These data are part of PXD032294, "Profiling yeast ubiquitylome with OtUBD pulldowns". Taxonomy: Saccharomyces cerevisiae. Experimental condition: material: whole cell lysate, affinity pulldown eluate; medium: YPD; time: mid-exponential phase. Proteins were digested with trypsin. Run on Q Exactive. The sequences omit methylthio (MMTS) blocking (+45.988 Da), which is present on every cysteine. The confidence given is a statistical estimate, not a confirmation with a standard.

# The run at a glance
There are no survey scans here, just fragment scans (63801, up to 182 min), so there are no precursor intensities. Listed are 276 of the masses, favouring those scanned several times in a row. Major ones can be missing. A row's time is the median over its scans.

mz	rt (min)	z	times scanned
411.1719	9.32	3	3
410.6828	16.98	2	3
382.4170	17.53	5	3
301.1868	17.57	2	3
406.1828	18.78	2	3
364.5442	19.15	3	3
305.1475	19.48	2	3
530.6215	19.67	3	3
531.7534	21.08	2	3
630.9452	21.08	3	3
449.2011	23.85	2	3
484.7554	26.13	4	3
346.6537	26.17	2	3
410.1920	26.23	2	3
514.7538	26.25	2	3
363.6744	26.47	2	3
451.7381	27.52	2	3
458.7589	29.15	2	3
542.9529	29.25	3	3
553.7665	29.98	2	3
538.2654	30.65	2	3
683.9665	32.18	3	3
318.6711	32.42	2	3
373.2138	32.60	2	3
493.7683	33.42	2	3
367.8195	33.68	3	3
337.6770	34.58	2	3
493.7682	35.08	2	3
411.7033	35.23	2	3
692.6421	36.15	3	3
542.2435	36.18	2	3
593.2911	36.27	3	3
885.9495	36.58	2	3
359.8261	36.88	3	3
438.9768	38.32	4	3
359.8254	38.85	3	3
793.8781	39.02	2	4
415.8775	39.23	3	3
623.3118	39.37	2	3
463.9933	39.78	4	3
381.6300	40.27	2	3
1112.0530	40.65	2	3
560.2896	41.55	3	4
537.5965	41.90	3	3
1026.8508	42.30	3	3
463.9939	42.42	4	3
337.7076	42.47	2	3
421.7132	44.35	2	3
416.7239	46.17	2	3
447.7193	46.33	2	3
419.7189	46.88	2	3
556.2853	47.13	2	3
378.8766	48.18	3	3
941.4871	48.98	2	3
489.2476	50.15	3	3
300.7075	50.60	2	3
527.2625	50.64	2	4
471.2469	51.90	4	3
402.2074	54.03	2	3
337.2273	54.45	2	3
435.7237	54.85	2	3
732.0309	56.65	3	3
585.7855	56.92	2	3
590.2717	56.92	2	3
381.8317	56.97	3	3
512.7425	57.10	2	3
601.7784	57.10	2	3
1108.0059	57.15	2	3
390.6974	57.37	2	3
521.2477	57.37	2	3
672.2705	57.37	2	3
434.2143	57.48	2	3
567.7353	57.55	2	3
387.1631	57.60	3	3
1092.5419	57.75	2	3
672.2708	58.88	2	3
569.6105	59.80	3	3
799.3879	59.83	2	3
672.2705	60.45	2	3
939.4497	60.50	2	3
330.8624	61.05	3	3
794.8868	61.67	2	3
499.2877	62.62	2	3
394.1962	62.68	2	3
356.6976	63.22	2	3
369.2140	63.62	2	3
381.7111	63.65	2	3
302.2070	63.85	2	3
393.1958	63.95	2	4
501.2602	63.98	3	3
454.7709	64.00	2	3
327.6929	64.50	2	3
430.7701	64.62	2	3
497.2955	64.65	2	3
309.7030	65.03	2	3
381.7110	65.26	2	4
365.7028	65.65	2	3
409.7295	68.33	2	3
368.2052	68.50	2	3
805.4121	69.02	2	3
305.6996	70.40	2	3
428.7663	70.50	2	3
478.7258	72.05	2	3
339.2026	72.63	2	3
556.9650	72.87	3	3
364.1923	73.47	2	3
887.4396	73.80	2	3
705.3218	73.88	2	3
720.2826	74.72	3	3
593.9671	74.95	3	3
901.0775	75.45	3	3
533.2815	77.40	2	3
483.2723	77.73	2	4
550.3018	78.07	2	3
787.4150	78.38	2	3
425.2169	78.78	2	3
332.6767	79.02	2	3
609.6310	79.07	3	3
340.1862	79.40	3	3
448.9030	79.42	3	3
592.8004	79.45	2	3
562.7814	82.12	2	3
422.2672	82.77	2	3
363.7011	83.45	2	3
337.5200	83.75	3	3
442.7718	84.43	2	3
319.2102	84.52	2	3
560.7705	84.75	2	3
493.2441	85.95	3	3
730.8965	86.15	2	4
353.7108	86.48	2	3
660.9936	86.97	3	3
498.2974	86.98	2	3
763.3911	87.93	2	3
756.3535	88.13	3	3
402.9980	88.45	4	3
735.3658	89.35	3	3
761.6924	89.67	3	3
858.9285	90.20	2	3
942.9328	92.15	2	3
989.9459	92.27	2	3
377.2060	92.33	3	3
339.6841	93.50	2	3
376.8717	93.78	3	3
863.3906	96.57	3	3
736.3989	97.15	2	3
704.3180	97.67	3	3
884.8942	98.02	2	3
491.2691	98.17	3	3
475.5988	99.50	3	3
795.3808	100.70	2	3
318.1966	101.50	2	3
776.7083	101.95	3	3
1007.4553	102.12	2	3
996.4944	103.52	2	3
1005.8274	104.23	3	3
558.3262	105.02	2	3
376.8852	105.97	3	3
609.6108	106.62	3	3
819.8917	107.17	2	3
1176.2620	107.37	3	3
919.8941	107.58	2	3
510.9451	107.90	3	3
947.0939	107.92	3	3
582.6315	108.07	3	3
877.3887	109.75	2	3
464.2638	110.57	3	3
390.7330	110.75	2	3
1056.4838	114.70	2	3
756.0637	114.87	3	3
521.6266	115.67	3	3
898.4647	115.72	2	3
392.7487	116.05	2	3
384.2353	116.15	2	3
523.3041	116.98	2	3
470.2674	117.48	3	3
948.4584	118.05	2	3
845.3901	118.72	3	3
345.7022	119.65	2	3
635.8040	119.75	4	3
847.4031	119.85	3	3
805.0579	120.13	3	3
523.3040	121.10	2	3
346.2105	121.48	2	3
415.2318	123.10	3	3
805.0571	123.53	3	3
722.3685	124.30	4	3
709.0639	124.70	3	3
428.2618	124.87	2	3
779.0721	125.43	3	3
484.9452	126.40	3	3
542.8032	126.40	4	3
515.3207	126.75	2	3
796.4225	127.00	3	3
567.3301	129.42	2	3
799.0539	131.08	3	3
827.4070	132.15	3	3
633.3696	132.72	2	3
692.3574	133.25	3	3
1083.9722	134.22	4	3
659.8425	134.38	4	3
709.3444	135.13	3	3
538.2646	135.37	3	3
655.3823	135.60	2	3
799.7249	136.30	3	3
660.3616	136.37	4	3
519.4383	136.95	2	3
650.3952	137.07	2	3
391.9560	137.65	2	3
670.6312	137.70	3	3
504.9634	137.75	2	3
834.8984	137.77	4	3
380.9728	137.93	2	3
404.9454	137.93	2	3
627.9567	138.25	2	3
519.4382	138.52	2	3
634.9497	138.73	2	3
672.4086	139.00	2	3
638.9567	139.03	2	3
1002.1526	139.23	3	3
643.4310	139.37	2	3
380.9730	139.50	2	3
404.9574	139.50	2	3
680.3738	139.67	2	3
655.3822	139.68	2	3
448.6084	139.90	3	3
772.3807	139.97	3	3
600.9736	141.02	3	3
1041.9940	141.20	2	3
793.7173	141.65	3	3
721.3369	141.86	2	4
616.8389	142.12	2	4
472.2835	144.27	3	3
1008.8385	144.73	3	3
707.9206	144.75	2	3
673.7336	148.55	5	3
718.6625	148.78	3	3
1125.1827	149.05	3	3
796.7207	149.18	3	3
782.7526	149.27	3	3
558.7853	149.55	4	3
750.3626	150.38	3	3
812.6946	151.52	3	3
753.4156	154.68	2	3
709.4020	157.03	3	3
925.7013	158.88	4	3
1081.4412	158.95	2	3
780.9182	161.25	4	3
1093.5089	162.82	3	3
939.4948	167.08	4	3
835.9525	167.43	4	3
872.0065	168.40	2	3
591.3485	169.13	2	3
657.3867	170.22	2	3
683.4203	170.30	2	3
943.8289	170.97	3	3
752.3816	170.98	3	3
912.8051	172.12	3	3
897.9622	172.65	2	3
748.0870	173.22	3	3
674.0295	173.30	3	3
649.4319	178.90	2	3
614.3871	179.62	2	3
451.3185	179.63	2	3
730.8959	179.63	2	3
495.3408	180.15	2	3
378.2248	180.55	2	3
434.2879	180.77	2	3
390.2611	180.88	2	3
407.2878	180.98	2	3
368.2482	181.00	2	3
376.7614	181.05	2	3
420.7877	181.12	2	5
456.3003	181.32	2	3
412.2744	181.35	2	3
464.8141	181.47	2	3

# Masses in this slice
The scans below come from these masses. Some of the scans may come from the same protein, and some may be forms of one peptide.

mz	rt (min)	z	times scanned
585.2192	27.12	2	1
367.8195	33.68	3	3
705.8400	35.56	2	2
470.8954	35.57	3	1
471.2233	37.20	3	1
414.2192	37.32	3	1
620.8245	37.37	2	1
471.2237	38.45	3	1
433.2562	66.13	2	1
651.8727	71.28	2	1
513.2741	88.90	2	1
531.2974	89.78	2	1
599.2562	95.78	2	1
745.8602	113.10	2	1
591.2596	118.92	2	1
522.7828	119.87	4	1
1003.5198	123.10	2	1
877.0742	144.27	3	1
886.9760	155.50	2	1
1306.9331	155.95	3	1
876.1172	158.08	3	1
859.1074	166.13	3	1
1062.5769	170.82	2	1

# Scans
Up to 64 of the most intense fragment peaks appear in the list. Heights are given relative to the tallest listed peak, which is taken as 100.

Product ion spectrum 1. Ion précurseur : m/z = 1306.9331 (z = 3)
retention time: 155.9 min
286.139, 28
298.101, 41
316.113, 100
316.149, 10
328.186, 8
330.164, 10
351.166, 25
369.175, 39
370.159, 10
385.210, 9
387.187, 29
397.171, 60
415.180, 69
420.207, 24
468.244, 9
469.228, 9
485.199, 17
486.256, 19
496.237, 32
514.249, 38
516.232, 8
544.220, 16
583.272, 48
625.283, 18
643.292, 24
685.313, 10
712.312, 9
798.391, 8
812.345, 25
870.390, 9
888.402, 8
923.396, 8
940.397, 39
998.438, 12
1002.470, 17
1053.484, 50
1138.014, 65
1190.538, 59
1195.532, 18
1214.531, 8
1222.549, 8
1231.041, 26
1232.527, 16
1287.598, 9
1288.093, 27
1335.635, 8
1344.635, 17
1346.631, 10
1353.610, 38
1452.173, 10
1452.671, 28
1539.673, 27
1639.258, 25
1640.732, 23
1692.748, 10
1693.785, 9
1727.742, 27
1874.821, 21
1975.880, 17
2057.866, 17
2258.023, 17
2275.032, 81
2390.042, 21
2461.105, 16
Assigned peaks: [(420.207, "y4"), (583.272, "y5 +Y"), (812.345, "y7 +ND"), (940.397, "y8 +Q"), (1053.484, "y9 +L"), (1190.538, "y10 +H"), (1353.610, "y11 +Y"), (1539.673, "y12 +W"), (1640.732, "y13 +T"), (1727.742, "y14 +S"), (1874.821, "y15 +F"), (1975.880, "y16 +T"), (2275.032, "y19 +PTT"), (1138.014, "y19(2+)"), (2390.042, "y20 +D"), (1195.532, "y20(2+)"), (2461.105, "y21 +A"), (1231.041, "y21(2+)"), (1287.598, "y22(2+) +L"), (1452.173, "y25(2+) +SEL"), (316.113, "b3 +EGE"), (415.180, "b4 +V"), (514.249, "b5 +V"), (643.292, "b6 +E"), (888.402, "b9 +SGT"), (1232.527, "b12 +QSE"), (316.149, "y3-NH3"), (2258.023, "y19-NH3"), (1222.549, "y21-NH3(2+)"), (1335.635, "y23-NH3(2+)"), (298.101, "b3-H2O"), (397.171, "b4-H2O"), (496.237, "b5-H2O"), (625.283, "b6-H2O"), (712.312, "b7-H2O"), (870.390, "b9-H2O"), (998.438, "b10-H2O"), (1214.531, "b12-H2O"), (387.187, "a4"), (486.256, "a5"), (286.139, "int(GEV)"), (328.186, "int(EVV)"), (330.164, "int(SEL)"), (385.210, "int(GEVV)"), (1288.093, "y22(2+) M+1"), (1452.671, "y25(2+) M+1")]
First choice: EGEVVESGTQSELLADPTTTFSTWYHLQNDYSDAK (prob. 99%)

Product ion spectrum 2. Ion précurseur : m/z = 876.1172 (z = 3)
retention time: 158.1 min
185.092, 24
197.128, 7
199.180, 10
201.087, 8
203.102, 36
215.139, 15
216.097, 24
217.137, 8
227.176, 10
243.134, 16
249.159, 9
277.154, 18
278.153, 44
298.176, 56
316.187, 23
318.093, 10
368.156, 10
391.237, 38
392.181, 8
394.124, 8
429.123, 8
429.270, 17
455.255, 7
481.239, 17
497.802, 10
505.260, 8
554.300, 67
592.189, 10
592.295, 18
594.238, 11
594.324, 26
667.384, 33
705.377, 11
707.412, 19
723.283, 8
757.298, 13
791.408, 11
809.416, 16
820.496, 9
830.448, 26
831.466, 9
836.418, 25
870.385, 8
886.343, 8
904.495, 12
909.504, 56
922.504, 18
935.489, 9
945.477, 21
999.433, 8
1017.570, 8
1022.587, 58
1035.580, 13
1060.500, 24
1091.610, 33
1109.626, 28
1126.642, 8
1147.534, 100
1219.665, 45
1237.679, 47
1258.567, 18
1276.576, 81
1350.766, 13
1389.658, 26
Assigned peaks: [(278.153, "y2 +MK"), (391.237, "y3 +L"), (554.300, "y4 +Y"), (667.384, "y5 +L"), (830.448, "y6 +Y"), (945.477, "y7 +D"), (1060.500, "y8 +D"), (1147.534, "y9 +S"), (1276.576, "y10 +E"), (1389.658, "y11 +I"), (203.102, "b2 +TT"), (316.187, "b3 +I"), (429.270, "b4 +I"), (909.504, "b8"), (455.255, "b8(2+)"), (1022.587, "b9 +L"), (1109.626, "b10 +S"), (1237.679, "b11 +Q"), (1350.766, "b12 +I"), (1258.567, "y10-H2O"), (185.092, "b2-H2O"), (298.176, "b3-H2O"), (1091.610, "b10-H2O"), (1219.665, "b11-H2O"), (197.128, "int(TI-H2O)"), (199.180, "int(II-CO)"), (215.139, "int(TI)"), (216.097, "int(SQ)"), (227.176, "int(II)"), (243.134, "int(EL)"), (249.159, "int(YL-CO)"), (277.154, "int(YL)"), (318.093, "int(SDD)"), (368.156, "int(THE)"), (392.181, "int(DYL)"), (394.124, "int(DDY)"), (481.239, "int(LTHE)")]
First choice: TTIILTHELSQIESDDYLYLMK (prob. 99%)

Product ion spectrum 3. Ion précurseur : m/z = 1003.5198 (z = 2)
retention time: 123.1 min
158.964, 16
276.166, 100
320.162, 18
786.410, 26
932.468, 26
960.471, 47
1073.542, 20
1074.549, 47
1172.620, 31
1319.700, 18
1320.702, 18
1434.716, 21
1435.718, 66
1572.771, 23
Assigned peaks: [(276.166, "y2 +TR"), (786.410, "y7"), (960.471, "y9 +SS"), (1073.542, "y10 +I"), (1172.620, "y11 +V"), (1319.700, "y12 +F"), (1434.716, "y13 +D"), (320.162, "b3 +YVG"), (1074.549, "y10 M+1"), (1320.702, "y12 M+1"), (1435.718, "y13 M+1")]
First choice: YVGIHDFVISSPQGLDTR picked at isotope +2 (prob. 90%)

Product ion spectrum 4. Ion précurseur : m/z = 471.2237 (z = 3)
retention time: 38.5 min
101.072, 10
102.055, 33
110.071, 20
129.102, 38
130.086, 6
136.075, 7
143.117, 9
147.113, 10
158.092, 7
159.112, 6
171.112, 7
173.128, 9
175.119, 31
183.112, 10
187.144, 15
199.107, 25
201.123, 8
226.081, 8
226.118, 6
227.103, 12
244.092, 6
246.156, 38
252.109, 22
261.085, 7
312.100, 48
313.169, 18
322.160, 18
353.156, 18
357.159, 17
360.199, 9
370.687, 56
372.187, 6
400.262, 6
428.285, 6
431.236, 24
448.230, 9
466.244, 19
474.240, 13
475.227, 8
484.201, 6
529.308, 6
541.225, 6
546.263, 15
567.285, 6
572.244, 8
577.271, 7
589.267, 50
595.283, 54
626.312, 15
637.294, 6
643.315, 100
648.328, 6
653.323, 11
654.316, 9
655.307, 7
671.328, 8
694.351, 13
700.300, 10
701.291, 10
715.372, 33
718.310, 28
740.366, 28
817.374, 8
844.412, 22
Assigned peaks: [(175.119, "y1 +R"), (246.156, "y2 +A"), (360.199, "y3 +N"), (474.240, "y4 +N"), (589.267, "y5 +N[+0.9840]"), (718.310, "y6 +E"), (817.374, "y7 +V"), (252.109, "b2 +HN"), (353.156, "b3 +T"), (466.244, "b4 +L"), (595.283, "b5 +E"), (694.351, "b6 +V"), (158.092, "y1-NH3"), (572.244, "y5-NH3"), (700.300, "y6-H2O"), (701.291, "y6-NH3"), (448.230, "b4-H2O"), (577.271, "b5-H2O"), (567.285, "a5"), (102.055, "immonium E"), (110.071, "immonium H")]
First choice: HNTLEVEN[+0.9840]NNAR (prob. 50%) / HNTLEVENN[+0.9840]NAR (prob. 30%) / HNTLEVENNN[+0.9840]AR (prob. 20%)

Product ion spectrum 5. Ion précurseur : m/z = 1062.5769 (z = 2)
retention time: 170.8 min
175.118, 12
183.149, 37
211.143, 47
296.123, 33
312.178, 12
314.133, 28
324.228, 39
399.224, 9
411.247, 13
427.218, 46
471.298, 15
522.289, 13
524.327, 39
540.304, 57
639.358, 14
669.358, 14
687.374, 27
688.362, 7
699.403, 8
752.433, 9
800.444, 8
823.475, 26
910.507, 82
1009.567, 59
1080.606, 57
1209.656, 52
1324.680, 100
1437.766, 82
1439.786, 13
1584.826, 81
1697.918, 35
Assigned peaks: [(175.118, "y1 +R"), (312.178, "y2 +H"), (411.247, "y3 +V"), (524.327, "y4 +I"), (639.358, "y5 +D"), (752.433, "y6 +L"), (823.475, "y7 +A"), (910.507, "y8 +S"), (1009.567, "y9 +V"), (1080.606, "y10 +A"), (1209.656, "y11 +E"), (1324.680, "y12 +D"), (1437.766, "y13 +L"), (1584.826, "y14 +F"), (1697.918, "y15 +L"), (314.133, "b3 +DTP"), (427.218, "b4 +I"), (540.304, "b5 +L"), (687.374, "b6 +F"), (800.444, "b7 +L"), (296.123, "b3-H2O"), (522.289, "b5-H2O"), (669.358, "b6-H2O"), (399.224, "a4"), (183.149, "int(PI-CO)"), (211.143, "int(PI)"), (324.228, "int(PIL)"), (471.298, "int(PILF)"), (699.403, "int(PILFLD)")]
First choice: DTPILFLDEAVSALDIVHR (prob. 90%)

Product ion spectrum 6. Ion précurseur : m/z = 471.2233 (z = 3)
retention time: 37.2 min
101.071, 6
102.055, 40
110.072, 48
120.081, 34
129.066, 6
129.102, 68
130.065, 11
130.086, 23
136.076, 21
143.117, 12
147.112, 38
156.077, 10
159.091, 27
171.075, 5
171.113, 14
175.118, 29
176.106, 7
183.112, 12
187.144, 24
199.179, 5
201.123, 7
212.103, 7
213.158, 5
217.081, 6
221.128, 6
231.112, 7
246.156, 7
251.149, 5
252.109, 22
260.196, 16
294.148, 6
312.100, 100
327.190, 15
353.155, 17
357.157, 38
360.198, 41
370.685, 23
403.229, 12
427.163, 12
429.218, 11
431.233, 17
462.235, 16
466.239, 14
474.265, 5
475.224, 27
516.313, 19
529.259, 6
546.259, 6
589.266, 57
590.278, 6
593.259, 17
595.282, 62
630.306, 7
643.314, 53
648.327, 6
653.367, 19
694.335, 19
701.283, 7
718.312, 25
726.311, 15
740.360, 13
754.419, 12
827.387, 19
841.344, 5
Assigned peaks: [(175.118, "y1 +R"), (246.156, "y2 +A"), (360.198, "y3 +N"), (475.224, "y4 +N[+0.9840]"), (589.266, "y5 +N"), (718.312, "y6 +E"), (252.109, "b2 +HN"), (353.155, "b3 +T"), (466.239, "b4 +L"), (595.282, "b5 +E"), (701.283, "y6-NH3"), (102.055, "immonium E"), (110.072, "immonium H")]
First choice: HNTLEVENN[+0.9840]NAR (prob. 98%)

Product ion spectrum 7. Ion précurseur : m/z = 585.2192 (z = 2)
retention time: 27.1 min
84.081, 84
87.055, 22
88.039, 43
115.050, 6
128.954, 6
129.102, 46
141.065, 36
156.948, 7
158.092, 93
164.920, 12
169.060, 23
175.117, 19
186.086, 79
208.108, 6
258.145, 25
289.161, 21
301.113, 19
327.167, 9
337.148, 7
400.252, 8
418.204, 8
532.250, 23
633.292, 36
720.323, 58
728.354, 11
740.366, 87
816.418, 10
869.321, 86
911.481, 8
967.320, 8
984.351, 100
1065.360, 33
Assigned peaks: [(175.117, "y1 +R"), (289.161, "y2 +N"), (418.204, "y3 +E"), (532.250, "y4 +N"), (633.292, "y5 +T"), (720.323, "y6 +S"), (869.321, "y7 +C"), (984.351, "y8 +D"), (186.086, "b2 +NA"), (301.113, "b3 +D"), (967.320, "y8-NH3"), (169.060, "b2-NH3"), (87.055, "a1"), (158.092, "a2"), (88.039, "immonium D")]
First choice: NADCSTNENR (prob. 99%)

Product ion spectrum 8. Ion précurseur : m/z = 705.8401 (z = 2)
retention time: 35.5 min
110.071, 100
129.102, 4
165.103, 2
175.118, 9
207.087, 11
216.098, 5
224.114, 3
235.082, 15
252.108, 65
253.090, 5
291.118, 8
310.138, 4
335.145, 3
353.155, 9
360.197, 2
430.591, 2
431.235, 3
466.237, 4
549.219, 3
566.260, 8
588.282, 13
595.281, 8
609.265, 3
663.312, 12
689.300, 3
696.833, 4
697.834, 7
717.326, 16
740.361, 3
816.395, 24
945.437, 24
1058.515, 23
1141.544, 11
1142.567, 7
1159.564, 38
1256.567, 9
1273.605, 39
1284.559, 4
Relative to scan 6, the neutral mass is about 0.98 Da lighter. Shared peaks include that scan's b2, b3, b4, b5, y1 and y3. Shifted by that mass: that scan's y5 to 588.282, y6 to 717.326.
Assigned peaks: [(175.118, "y1 +R"), (360.197, "y3 +NA"), (588.282, "y5 +NN"), (717.326, "y6 +E"), (816.395, "y7 +V"), (945.437, "y8 +E"), (1058.515, "y9 +L"), (1159.564, "y10 +T"), (1273.605, "y11 +N"), (252.108, "b2 +HN"), (353.155, "b3 +T"), (466.237, "b4 +L"), (595.281, "b5 +E"), (1141.544, "y10-H2O"), (1256.567, "y11-NH3"), (235.082, "b2-NH3"), (335.145, "b3-H2O"), (224.114, "a2"), (696.833, "parent-H2O(2+)"), (216.098, "int(NT)"), (110.071, "immonium H")]
First choice: HNTLEVENNNAR (prob. 99%)

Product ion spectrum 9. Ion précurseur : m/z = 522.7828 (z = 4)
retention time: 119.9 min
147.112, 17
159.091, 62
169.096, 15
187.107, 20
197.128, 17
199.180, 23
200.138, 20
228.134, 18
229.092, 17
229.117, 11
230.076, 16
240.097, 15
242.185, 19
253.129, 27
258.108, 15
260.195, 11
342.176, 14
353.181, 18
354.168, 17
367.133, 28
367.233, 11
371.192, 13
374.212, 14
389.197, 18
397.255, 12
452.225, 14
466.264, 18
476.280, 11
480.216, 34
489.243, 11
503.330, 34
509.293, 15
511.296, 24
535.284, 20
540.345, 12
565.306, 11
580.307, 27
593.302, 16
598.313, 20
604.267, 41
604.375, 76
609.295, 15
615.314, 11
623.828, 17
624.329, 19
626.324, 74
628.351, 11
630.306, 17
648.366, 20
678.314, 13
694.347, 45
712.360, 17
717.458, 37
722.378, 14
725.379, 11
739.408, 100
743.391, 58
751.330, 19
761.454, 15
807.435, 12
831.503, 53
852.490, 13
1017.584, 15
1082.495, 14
Assigned peaks: [(147.112, "y1 +K"), (503.330, "y4 +SLR"), (604.375, "y5 +T"), (717.458, "y6 +L"), (831.503, "y7 +N"), (1017.584, "y8 +W"), (509.293, "y8(2+)"), (623.828, "y10(2+) +ND"), (242.185, "b2 +IK"), (743.391, "b7"), (200.138, "y3-NH3(2+)"), (615.314, "y10-NH3(2+)"), (725.379, "b7-H2O"), (159.091, "immonium W"), (624.329, "y10(2+) M+1")]
First choice: IKIDGTDVNDWNLTSLRK (prob. 99%)

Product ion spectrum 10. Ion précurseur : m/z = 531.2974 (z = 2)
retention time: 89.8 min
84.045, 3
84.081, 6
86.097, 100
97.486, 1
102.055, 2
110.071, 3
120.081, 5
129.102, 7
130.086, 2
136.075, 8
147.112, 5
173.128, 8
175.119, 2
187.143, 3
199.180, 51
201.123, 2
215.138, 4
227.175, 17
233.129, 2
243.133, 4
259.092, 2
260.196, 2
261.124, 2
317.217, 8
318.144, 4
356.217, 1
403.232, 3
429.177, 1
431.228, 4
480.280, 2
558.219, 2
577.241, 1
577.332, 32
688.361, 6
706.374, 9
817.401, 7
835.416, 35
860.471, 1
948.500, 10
Assigned peaks: [(147.112, "y1 +K"), (260.196, "y2 +L"), (317.217, "y3 +G"), (480.280, "y4 +Y"), (577.332, "y5 +P"), (706.374, "y6 +E"), (835.416, "y7 +E"), (948.500, "y8 +L"), (227.175, "b2 +LL"), (356.217, "b3 +E"), (129.102, "y1-H2O"), (130.086, "y1-NH3"), (688.361, "y6-H2O"), (817.401, "y7-H2O"), (199.180, "a2"), (215.138, "int(LE-CO)"), (233.129, "int(PY-CO)"), (243.133, "int(LE)"), (259.092, "int(EE)"), (261.124, "int(PY)"), (318.144, "int(PYG)"), (431.228, "int(PYGL)"), (84.045, "immonium E-H2O"), (84.081, "immonium K-NH3"), (86.097, "immonium L/I"), (102.055, "immonium E"), (136.075, "immonium Y")]
First choice: LLEEPYGLK (prob. 99%)

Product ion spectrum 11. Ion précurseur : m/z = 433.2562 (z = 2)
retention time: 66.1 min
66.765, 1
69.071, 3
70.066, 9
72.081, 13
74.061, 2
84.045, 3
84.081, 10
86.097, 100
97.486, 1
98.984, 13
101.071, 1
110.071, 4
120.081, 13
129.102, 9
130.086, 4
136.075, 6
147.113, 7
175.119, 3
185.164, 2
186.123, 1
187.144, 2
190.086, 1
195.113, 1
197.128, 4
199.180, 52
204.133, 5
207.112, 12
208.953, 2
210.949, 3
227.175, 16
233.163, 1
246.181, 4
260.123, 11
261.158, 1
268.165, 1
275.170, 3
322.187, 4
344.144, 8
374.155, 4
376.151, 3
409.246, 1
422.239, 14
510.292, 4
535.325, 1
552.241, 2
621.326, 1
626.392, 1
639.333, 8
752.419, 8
Assigned peaks: [(147.113, "y1 +K"), (246.181, "y2 +V"), (409.246, "y3 +Y"), (510.292, "y4 +T"), (639.333, "y5 +E"), (752.419, "y6 +L"), (227.175, "b2 +IL"), (129.102, "y1-H2O"), (130.086, "y1-NH3"), (621.326, "y5-H2O"), (199.180, "a2"), (72.081, "immonium V"), (74.061, "immonium T"), (84.045, "immonium E-H2O"), (84.081, "immonium K-NH3"), (86.097, "immonium L/I"), (136.075, "immonium Y")]
First choice: ILETYVK (prob. 99%)

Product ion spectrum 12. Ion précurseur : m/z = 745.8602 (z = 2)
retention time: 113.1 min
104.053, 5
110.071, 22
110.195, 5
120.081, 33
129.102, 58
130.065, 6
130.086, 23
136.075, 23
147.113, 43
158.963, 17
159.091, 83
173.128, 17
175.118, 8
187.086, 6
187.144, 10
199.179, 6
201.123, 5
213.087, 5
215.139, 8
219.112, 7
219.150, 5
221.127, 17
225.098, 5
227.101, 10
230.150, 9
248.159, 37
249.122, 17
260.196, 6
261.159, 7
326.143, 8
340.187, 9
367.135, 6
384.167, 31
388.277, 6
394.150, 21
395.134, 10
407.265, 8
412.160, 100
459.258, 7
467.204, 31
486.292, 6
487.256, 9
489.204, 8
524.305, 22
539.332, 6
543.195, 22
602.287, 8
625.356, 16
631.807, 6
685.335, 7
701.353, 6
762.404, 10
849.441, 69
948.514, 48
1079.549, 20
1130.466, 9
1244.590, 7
Assigned peaks: [(147.113, "y1 +K"), (248.159, "y2 +T"), (524.305, "y4 +YL"), (625.356, "y5 +T"), (762.404, "y6 +H"), (849.441, "y7 +S"), (948.514, "y8 +V"), (1079.549, "y9 +M"), (412.160, "b3 +[-17.0265]-QNW"), (543.195, "b4 +M"), (1130.466, "b9"), (129.102, "y1-H2O"), (130.086, "y1-NH3"), (230.150, "y2-H2O"), (394.150, "b3-H2O"), (395.134, "b3-NH3"), (384.167, "a3"), (187.144, "int(LT-CO)"), (215.139, "int(LT)"), (225.098, "int(SH)"), (326.143, "int(SHT)"), (489.204, "int(SHTY)"), (104.053, "immonium M"), (110.071, "immonium H"), (136.075, "immonium Y"), (159.091, "immonium W")]
First choice: [-17.0265]-QNWMVSHTYLTK (prob. 99%)

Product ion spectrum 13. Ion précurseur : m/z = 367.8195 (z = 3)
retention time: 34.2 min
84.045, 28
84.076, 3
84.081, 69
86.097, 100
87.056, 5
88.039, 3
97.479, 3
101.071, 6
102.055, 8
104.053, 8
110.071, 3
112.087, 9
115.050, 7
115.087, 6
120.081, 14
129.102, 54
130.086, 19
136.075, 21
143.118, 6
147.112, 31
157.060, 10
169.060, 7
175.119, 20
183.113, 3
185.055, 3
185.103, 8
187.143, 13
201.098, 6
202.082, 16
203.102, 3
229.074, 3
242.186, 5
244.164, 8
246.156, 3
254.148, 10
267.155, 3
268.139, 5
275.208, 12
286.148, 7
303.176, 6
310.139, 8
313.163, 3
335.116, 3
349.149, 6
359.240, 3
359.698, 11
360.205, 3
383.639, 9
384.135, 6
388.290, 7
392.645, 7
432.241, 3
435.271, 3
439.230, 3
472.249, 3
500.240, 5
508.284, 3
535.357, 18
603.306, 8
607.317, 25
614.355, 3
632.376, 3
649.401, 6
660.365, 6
Assigned peaks: no ion series assigned
First choice: no confident match

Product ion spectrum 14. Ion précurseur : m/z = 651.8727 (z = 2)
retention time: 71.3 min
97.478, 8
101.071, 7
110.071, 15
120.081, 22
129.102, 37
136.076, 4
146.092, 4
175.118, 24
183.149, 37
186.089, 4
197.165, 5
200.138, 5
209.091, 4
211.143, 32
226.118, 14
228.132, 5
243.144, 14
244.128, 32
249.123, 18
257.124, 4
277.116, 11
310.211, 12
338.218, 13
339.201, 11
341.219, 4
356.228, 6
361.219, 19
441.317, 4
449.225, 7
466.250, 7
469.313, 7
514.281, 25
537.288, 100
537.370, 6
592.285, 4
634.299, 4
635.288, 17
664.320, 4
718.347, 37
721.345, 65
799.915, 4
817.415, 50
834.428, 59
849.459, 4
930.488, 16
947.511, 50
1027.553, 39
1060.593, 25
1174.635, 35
Assigned peaks: [(175.118, "y1 +R"), (361.219, "y3 +SV"), (664.320, "y6 +STD"), (721.345, "y7 +G"), (834.428, "y8 +L"), (947.511, "y9 +L"), (1060.593, "y10 +I"), (1174.635, "y11 +N"), (243.144, "b2 +KN"), (356.228, "b3 +I"), (469.313, "b4 +L"), (930.488, "y9-NH3"), (226.118, "b2-NH3"), (338.218, "b3-H2O"), (339.201, "b3-NH3"), (441.317, "a4"), (200.138, "int(NI-CO)"), (228.132, "int(NI)"), (341.219, "int(NIL)")]
First choice: KNILLGSTDSVR (prob. 99%)

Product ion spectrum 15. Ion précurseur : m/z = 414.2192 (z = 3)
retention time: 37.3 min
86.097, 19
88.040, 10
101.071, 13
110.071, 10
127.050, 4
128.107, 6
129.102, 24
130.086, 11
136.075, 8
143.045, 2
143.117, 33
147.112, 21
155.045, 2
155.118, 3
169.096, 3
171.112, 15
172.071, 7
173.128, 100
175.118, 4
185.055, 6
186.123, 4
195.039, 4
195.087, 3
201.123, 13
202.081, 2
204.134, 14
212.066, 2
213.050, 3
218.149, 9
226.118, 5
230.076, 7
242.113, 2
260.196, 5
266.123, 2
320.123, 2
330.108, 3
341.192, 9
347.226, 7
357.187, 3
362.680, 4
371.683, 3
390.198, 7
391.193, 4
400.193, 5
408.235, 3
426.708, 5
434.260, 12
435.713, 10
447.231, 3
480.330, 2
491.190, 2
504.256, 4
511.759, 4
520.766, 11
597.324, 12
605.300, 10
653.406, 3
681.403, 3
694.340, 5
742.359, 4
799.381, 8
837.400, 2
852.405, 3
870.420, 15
Assigned peaks: [(147.112, "y1 +K"), (204.134, "y2 +G"), (341.192, "y3 +H"), (504.256, "y4 +Y"), (605.300, "y5 +T"), (742.359, "y6 +H"), (371.683, "y6(2+)"), (799.381, "y7 +G"), (400.193, "y7(2+)"), (870.420, "y8 +A"), (435.713, "y8(2+)"), (520.766, "y10(2+) +GI"), (201.123, "b2 +TV"), (129.102, "y1-H2O"), (130.086, "y1-NH3"), (186.123, "y2-H2O"), (362.680, "y6-H2O(2+)"), (391.193, "y7-H2O(2+)"), (852.405, "y8-H2O"), (426.708, "y8-H2O(2+)"), (511.759, "y10-H2O(2+)"), (173.128, "a2"), (143.117, "int(GI-CO)"), (171.112, "int(GI)"), (195.087, "int(GH)"), (266.123, "int(AGH)"), (86.097, "immonium L/I"), (110.071, "immonium H"), (136.075, "immonium Y")]
First choice: TVGIAGHTYHGK (prob. 99%)

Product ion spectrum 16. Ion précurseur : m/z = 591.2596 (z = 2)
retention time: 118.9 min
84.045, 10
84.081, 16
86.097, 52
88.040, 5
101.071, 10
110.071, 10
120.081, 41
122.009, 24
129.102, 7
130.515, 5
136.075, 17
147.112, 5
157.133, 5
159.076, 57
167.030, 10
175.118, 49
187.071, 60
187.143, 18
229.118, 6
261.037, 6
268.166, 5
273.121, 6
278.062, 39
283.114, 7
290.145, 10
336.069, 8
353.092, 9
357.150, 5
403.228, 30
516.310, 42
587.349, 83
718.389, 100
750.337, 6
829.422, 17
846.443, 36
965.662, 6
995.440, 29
Assigned peaks: [(175.118, "y1 +R"), (290.145, "y2 +D"), (403.228, "y3 +L"), (516.310, "y4 +L"), (587.349, "y5 +A"), (718.389, "y6 +M"), (846.443, "y7 +Q"), (995.440, "y8 +C"), (187.071, "b2 +DA"), (336.069, "b3 +C"), (273.121, "y2-NH3"), (829.422, "y7-NH3"), (88.040, "a1"), (159.076, "a2"), (229.118, "int(LD)"), (278.062, "int(CQ)"), (84.045, "immonium Q-NH3"), (86.097, "immonium L/I"), (101.071, "immonium Q")]
First choice: DACQMALLDR (prob. 99%)

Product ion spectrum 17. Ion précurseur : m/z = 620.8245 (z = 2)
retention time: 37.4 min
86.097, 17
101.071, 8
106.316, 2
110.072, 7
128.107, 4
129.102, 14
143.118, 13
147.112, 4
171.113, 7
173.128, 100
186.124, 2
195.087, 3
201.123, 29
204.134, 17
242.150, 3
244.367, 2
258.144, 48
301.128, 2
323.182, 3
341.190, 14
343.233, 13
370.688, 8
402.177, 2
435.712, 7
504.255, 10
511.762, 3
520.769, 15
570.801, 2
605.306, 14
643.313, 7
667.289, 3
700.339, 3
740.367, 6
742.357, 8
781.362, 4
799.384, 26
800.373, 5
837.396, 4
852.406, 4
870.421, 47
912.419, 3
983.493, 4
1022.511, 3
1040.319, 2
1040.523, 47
Same neutral mass as scan 15, at another charge and at about the same time. Shared peaks include that scan's y3, y4, y5, y6, y7, y8, y8(2+) and y10(2+).
Assigned peaks: [(147.112, "y1 +K"), (204.134, "y2 +G"), (341.190, "y3 +H"), (504.255, "y4 +Y"), (605.306, "y5 +T"), (742.357, "y6 +H"), (799.384, "y7 +G"), (870.421, "y8 +A"), (435.712, "y8(2+)"), (983.493, "y9 +I"), (1040.523, "y10 +G"), (520.769, "y10(2+)"), (201.123, "b2 +TV"), (258.144, "b3 +G"), (129.102, "y1-H2O"), (186.124, "y2-H2O"), (323.182, "y3-H2O"), (781.362, "y7-H2O"), (852.406, "y8-H2O"), (1022.511, "y10-H2O"), (511.762, "y10-H2O(2+)"), (173.128, "a2"), (143.118, "int(GI-CO)"), (171.113, "int(GI)"), (195.087, "int(GH)"), (242.150, "int(GIA)"), (301.128, "int(YH)"), (402.177, "int(HTY)"), (86.097, "immonium L/I"), (110.072, "immonium H")]
First choice: TVGIAGHTYHGK (prob. 99%)

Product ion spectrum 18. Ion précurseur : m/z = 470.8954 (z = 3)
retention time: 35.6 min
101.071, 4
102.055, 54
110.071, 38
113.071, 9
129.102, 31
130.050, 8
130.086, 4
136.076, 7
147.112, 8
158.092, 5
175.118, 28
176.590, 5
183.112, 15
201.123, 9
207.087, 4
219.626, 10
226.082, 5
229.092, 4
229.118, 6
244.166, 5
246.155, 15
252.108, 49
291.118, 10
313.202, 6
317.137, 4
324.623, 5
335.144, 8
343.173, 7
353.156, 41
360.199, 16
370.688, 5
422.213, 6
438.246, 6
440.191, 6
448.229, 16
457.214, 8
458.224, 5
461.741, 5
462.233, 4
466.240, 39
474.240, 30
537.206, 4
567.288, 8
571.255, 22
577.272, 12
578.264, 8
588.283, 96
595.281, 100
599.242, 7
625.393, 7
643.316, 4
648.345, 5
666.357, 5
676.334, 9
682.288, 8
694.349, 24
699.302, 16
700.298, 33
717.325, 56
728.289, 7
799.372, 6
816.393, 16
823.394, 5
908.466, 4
Same neutral mass as scan 8, in a different charge state and at about the same time. The peaks in common include scan 8's b3, b4, b5, y1, y3, y5, y6 and y7.
Assigned peaks: [(175.118, "y1 +R"), (246.155, "y2 +A"), (360.199, "y3 +N"), (474.240, "y4 +N"), (588.283, "y5 +N"), (717.325, "y6 +E"), (816.393, "y7 +V"), (252.108, "b2 +HN"), (353.156, "b3 +T"), (466.240, "b4 +L"), (595.281, "b5 +E"), (694.349, "b6 +V"), (823.394, "b7 +E"), (158.092, "y1-NH3"), (343.173, "y3-NH3"), (457.214, "y4-NH3"), (571.255, "y5-NH3"), (700.298, "y6-NH3"), (799.372, "y7-NH3"), (335.144, "b3-H2O"), (448.229, "b4-H2O"), (577.272, "b5-H2O"), (676.334, "b6-H2O"), (438.246, "a4"), (567.288, "a5"), (666.357, "a6"), (201.123, "int(EV-CO)"), (229.092, "int(NN)"), (229.118, "int(EV)"), (458.224, "int(NTLE)"), (102.055, "immonium E"), (110.071, "immonium H")]
First choice: HNTLEVENNNAR (prob. 99%)

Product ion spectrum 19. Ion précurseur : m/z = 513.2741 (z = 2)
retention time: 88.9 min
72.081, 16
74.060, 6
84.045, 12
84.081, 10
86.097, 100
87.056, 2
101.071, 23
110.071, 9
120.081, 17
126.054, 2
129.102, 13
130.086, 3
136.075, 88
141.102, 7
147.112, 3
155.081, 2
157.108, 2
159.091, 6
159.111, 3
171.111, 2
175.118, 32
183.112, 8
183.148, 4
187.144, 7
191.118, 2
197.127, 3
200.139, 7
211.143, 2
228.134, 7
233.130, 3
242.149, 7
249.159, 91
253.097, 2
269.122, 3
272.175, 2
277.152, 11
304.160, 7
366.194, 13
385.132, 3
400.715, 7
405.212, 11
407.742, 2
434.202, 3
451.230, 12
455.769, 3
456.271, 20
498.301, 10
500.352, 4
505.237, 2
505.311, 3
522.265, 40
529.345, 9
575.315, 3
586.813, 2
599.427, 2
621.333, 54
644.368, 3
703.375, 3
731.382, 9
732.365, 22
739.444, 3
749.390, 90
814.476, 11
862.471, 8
Assigned peaks: [(175.118, "y1 +R"), (304.160, "y2 +E"), (451.230, "y3 +F"), (522.265, "y4 +A"), (621.333, "y5 +V"), (749.390, "y6 +Q"), (862.471, "y7 +I"), (277.152, "b2 +YI"), (405.212, "b3 +Q"), (575.315, "b5 +VA"), (157.108, "y1-H2O"), (434.202, "y3-NH3"), (505.237, "y4-NH3"), (731.382, "y6-H2O"), (732.365, "y6-NH3"), (366.194, "y6-H2O(2+)"), (249.159, "a2"), (171.111, "int(VA)"), (200.139, "int(QV-CO)"), (228.134, "int(QV)"), (242.149, "int(IQ)"), (72.081, "immonium V"), (84.045, "immonium E-H2O"), (86.097, "immonium L/I"), (101.071, "immonium Q"), (120.081, "immonium F"), (136.075, "immonium Y")]
First choice: YIQVAFER (prob. 99%)

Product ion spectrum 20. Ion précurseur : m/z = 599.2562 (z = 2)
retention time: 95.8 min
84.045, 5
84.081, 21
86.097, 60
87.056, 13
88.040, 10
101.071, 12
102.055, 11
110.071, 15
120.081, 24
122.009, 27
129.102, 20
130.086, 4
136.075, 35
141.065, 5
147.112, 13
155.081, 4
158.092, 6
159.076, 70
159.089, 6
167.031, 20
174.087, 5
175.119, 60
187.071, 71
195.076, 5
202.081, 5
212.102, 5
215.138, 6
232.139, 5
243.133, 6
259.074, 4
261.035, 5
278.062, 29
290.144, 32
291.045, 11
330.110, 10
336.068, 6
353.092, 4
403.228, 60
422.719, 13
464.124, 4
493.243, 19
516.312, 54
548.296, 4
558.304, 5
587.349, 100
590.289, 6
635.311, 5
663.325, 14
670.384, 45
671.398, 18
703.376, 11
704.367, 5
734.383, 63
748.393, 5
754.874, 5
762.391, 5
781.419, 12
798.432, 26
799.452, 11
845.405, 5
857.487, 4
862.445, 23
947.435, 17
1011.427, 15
Compared with scan 16, this peptide measures about 15.99 Da heavier. Shared peaks include scan 16's b2, b3, y1, y2, y3, y4 and y5. Moved by the same mass: scan 16's y6 to 734.383, y7 to 862.445.
Assigned peaks: [(175.119, "y1 +R"), (290.144, "y2 +D"), (403.228, "y3 +L"), (516.312, "y4 +L"), (587.349, "y5 +A"), (734.383, "y6 +M[+15.9949]"), (862.445, "y7 +Q"), (187.071, "b2 +DA"), (336.068, "b3 +C"), (464.124, "b4 +Q"), (158.092, "y1-NH3"), (670.384, "y6-CH4SO"), (422.719, "y7-H2O(2+)"), (947.435, "y8-CH4SO"), (88.040, "a1"), (159.076, "a2"), (278.062, "int(CQ)"), (84.045, "immonium Q-NH3"), (86.097, "immonium L/I"), (101.071, "immonium Q")]
First choice: DACQM[+15.9949]ALLDR (prob. 99%)

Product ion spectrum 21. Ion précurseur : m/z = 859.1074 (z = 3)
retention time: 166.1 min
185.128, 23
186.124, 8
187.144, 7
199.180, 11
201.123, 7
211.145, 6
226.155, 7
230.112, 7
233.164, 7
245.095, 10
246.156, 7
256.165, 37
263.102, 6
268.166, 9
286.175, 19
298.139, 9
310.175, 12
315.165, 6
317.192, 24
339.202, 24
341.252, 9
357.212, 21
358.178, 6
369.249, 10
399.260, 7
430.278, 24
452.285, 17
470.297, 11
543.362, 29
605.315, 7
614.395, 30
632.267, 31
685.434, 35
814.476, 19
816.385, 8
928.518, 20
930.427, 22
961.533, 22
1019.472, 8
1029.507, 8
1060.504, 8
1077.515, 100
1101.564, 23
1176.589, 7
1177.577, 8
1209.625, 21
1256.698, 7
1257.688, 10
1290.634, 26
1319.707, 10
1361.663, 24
Assigned peaks: [(246.156, "y2 +AR"), (317.192, "y3 +A"), (430.278, "y4 +I"), (543.362, "y5 +L"), (614.395, "y6 +A"), (685.434, "y7 +A"), (814.476, "y8 +E"), (928.518, "y9 +N"), (1077.515, "y10 +C"), (1176.589, "y11 +V"), (1290.634, "y12 +N"), (1361.663, "y13 +A"), (185.128, "b2 +LA"), (256.165, "b3 +A"), (369.249, "b4 +L"), (470.297, "b5 +T"), (1101.564, "b12"), (1060.504, "y10-NH3"), (452.285, "b5-H2O"), (341.252, "a4"), (268.166, "int(ALT-H2O)"), (286.175, "int(ALT)"), (357.212, "int(AALT)")]
First choice: LAALTPGFSGADIANVCNEAALIAAR (prob. 99%)

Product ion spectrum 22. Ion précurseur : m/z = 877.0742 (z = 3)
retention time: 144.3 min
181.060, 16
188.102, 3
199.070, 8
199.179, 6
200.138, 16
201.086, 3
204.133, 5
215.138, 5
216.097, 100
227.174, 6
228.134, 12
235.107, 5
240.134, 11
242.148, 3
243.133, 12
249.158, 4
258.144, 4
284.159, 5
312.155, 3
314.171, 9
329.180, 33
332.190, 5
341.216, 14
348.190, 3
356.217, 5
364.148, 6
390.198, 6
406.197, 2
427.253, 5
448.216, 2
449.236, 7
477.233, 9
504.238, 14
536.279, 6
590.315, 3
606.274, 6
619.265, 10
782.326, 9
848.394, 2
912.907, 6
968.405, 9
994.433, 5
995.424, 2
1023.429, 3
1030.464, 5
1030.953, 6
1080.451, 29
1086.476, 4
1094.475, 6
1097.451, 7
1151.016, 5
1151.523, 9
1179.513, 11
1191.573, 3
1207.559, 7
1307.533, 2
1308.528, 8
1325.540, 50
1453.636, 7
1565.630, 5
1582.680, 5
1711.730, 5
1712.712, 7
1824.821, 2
Assigned peaks: [(390.198, "y3 +NEK"), (504.238, "y4 +N"), (619.265, "y5 +D"), (782.326, "y6 +Y"), (968.405, "y7 +W"), (1097.451, "y8 +E"), (1325.540, "y10 +PM"), (1453.636, "y11 +K"), (1582.680, "y12 +E"), (1711.730, "y13 +E"), (912.907, "y14(2+) +L"), (994.433, "y15(2+) +Y"), (1094.475, "y17(2+) +EA"), (1151.016, "y18(2+) +L"), (1207.559, "y19(2+) +I"), (216.097, "b2 +SQ"), (329.180, "b3 +I"), (258.144, "y2-H2O"), (1307.533, "y10-H2O"), (199.070, "b2-NH3"), (312.155, "b3-NH3"), (188.102, "a2"), (199.179, "int(IL-CO)"), (201.086, "int(EA)"), (215.138, "int(LE-CO)"), (227.174, "int(IL)"), (235.107, "int(AY)"), (242.148, "int(QI)"), (243.133, "int(LE)"), (314.171, "int(LEA)"), (348.190, "int(AYL)"), (356.217, "int(ILE)"), (364.148, "int(EAY)"), (406.197, "int(YLE)"), (427.253, "int(ILEA)"), (477.233, "int(LEAY)"), (1151.523, "y18(2+) M+1")]
First choice: SQILEAYLEEKPMEWYDNNEK (prob. 99%)

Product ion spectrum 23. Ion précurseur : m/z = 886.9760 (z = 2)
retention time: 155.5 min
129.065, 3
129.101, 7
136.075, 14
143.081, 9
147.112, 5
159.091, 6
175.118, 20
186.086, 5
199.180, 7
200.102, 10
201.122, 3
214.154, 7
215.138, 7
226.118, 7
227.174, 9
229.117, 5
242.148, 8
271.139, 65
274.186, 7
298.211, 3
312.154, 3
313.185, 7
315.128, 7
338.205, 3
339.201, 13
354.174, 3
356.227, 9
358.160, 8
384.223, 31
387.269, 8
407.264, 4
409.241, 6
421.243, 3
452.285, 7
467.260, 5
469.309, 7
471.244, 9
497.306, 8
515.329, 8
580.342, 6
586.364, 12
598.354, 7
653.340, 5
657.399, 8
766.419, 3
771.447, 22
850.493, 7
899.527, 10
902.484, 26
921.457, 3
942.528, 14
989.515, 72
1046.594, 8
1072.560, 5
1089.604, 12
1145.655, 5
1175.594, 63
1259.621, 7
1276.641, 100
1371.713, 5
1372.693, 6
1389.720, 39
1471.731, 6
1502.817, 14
Assigned peaks: [(175.118, "y1 +R"), (274.186, "y2 +V"), (387.269, "y3 +L"), (515.329, "y4 +Q"), (586.364, "y5 +A"), (657.399, "y6 +A"), (771.447, "y7 +N"), (902.484, "y8 +M"), (989.515, "y9 +S"), (1175.594, "y10 +W"), (1276.641, "y11 +T"), (1389.720, "y12 +L"), (1502.817, "y13 +L"), (143.081, "b2 +AA"), (271.139, "b3 +Q"), (384.223, "b4 +L"), (497.306, "b5 +L"), (598.354, "b6 +T"), (1259.621, "y11-NH3"), (1371.713, "y12-H2O"), (1372.693, "y12-NH3"), (580.342, "b6-H2O"), (766.419, "b7-H2O"), (356.227, "a4"), (469.309, "a5"), (186.086, "int(NA)"), (199.180, "int(LL-CO)"), (200.102, "int(AQ)"), (214.154, "int(QL-CO)"), (215.138, "int(LT)"), (227.174, "int(LL)"), (242.148, "int(QL)"), (313.185, "int(AQL)"), (159.091, "immonium W")]
First choice: AAQLLTWSMNAAQLVR (prob. 99%)

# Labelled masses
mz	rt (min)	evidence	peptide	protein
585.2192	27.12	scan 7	NADCSTNENR	STE6
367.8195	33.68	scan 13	not assigned	-
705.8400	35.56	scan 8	HNTLEVENNNAR	STE6
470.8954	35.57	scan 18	HNTLEVENNNAR	STE6
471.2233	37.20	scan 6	HNTLEVENN[+0.9840]NAR	STE6
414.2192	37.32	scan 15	TVGIAGHTYHGK	STE6
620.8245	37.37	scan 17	TVGIAGHTYHGK	STE6
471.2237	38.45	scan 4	HNTLEVEN[+0.9840]NNAR (site uncertain)	STE6
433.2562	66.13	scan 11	ILETYVK	MDM20
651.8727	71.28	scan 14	KNILLGSTDSVR	STE6
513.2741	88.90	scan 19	YIQVAFER	MDM20
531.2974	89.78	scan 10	LLEEPYGLK	MDM20
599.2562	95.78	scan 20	DACQM[+15.9949]ALLDR	STE6
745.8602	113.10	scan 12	[-17.0265]-QNWMVSHTYLTK	MDM20
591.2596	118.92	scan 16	DACQMALLDR	STE6
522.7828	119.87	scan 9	IKIDGTDVNDWNLTSLRK	STE6
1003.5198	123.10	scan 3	YVGIHDFVISSPQGLDTR picked at isotope +2	STE6
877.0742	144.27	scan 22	SQILEAYLEEKPMEWYDNNEK	STE6
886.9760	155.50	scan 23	AAQLLTWSMNAAQLVR	STE6
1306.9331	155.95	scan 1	EGEVVESGTQSELLADPTTTFSTWYHLQNDYSDAK	STE6
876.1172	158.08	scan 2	TTIILTHELSQIESDDYLYLMK	STE6
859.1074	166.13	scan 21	LAALTPGFSGADIANVCNEAALIAAR	YTA12
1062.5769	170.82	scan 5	DTPILFLDEAVSALDIVHR	STE6

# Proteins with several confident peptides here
- Scans 1, 2, 3, 4, 5, 6, 7, 8, 9, 14, 15, 16, 17, 18, 20, 22 and 23: 12 peptides of Alpha-factor-transporting ATPase (STE6, P12866). These scans cover residues 109-129, 212-227, 451-472, 477-486, 523-541, 556-612, 1023-1046, 1111-1128 and 1167-1184 of its 1290 residues.
- Scans 10, 11, 12 and 19: 4 peptides of N-terminal acetyltransferase B complex subunit MDM20 (MDM20, Q12387). These scans cover residues 40-46, 59-67, 516-523 and 698-709 of its 796 residues.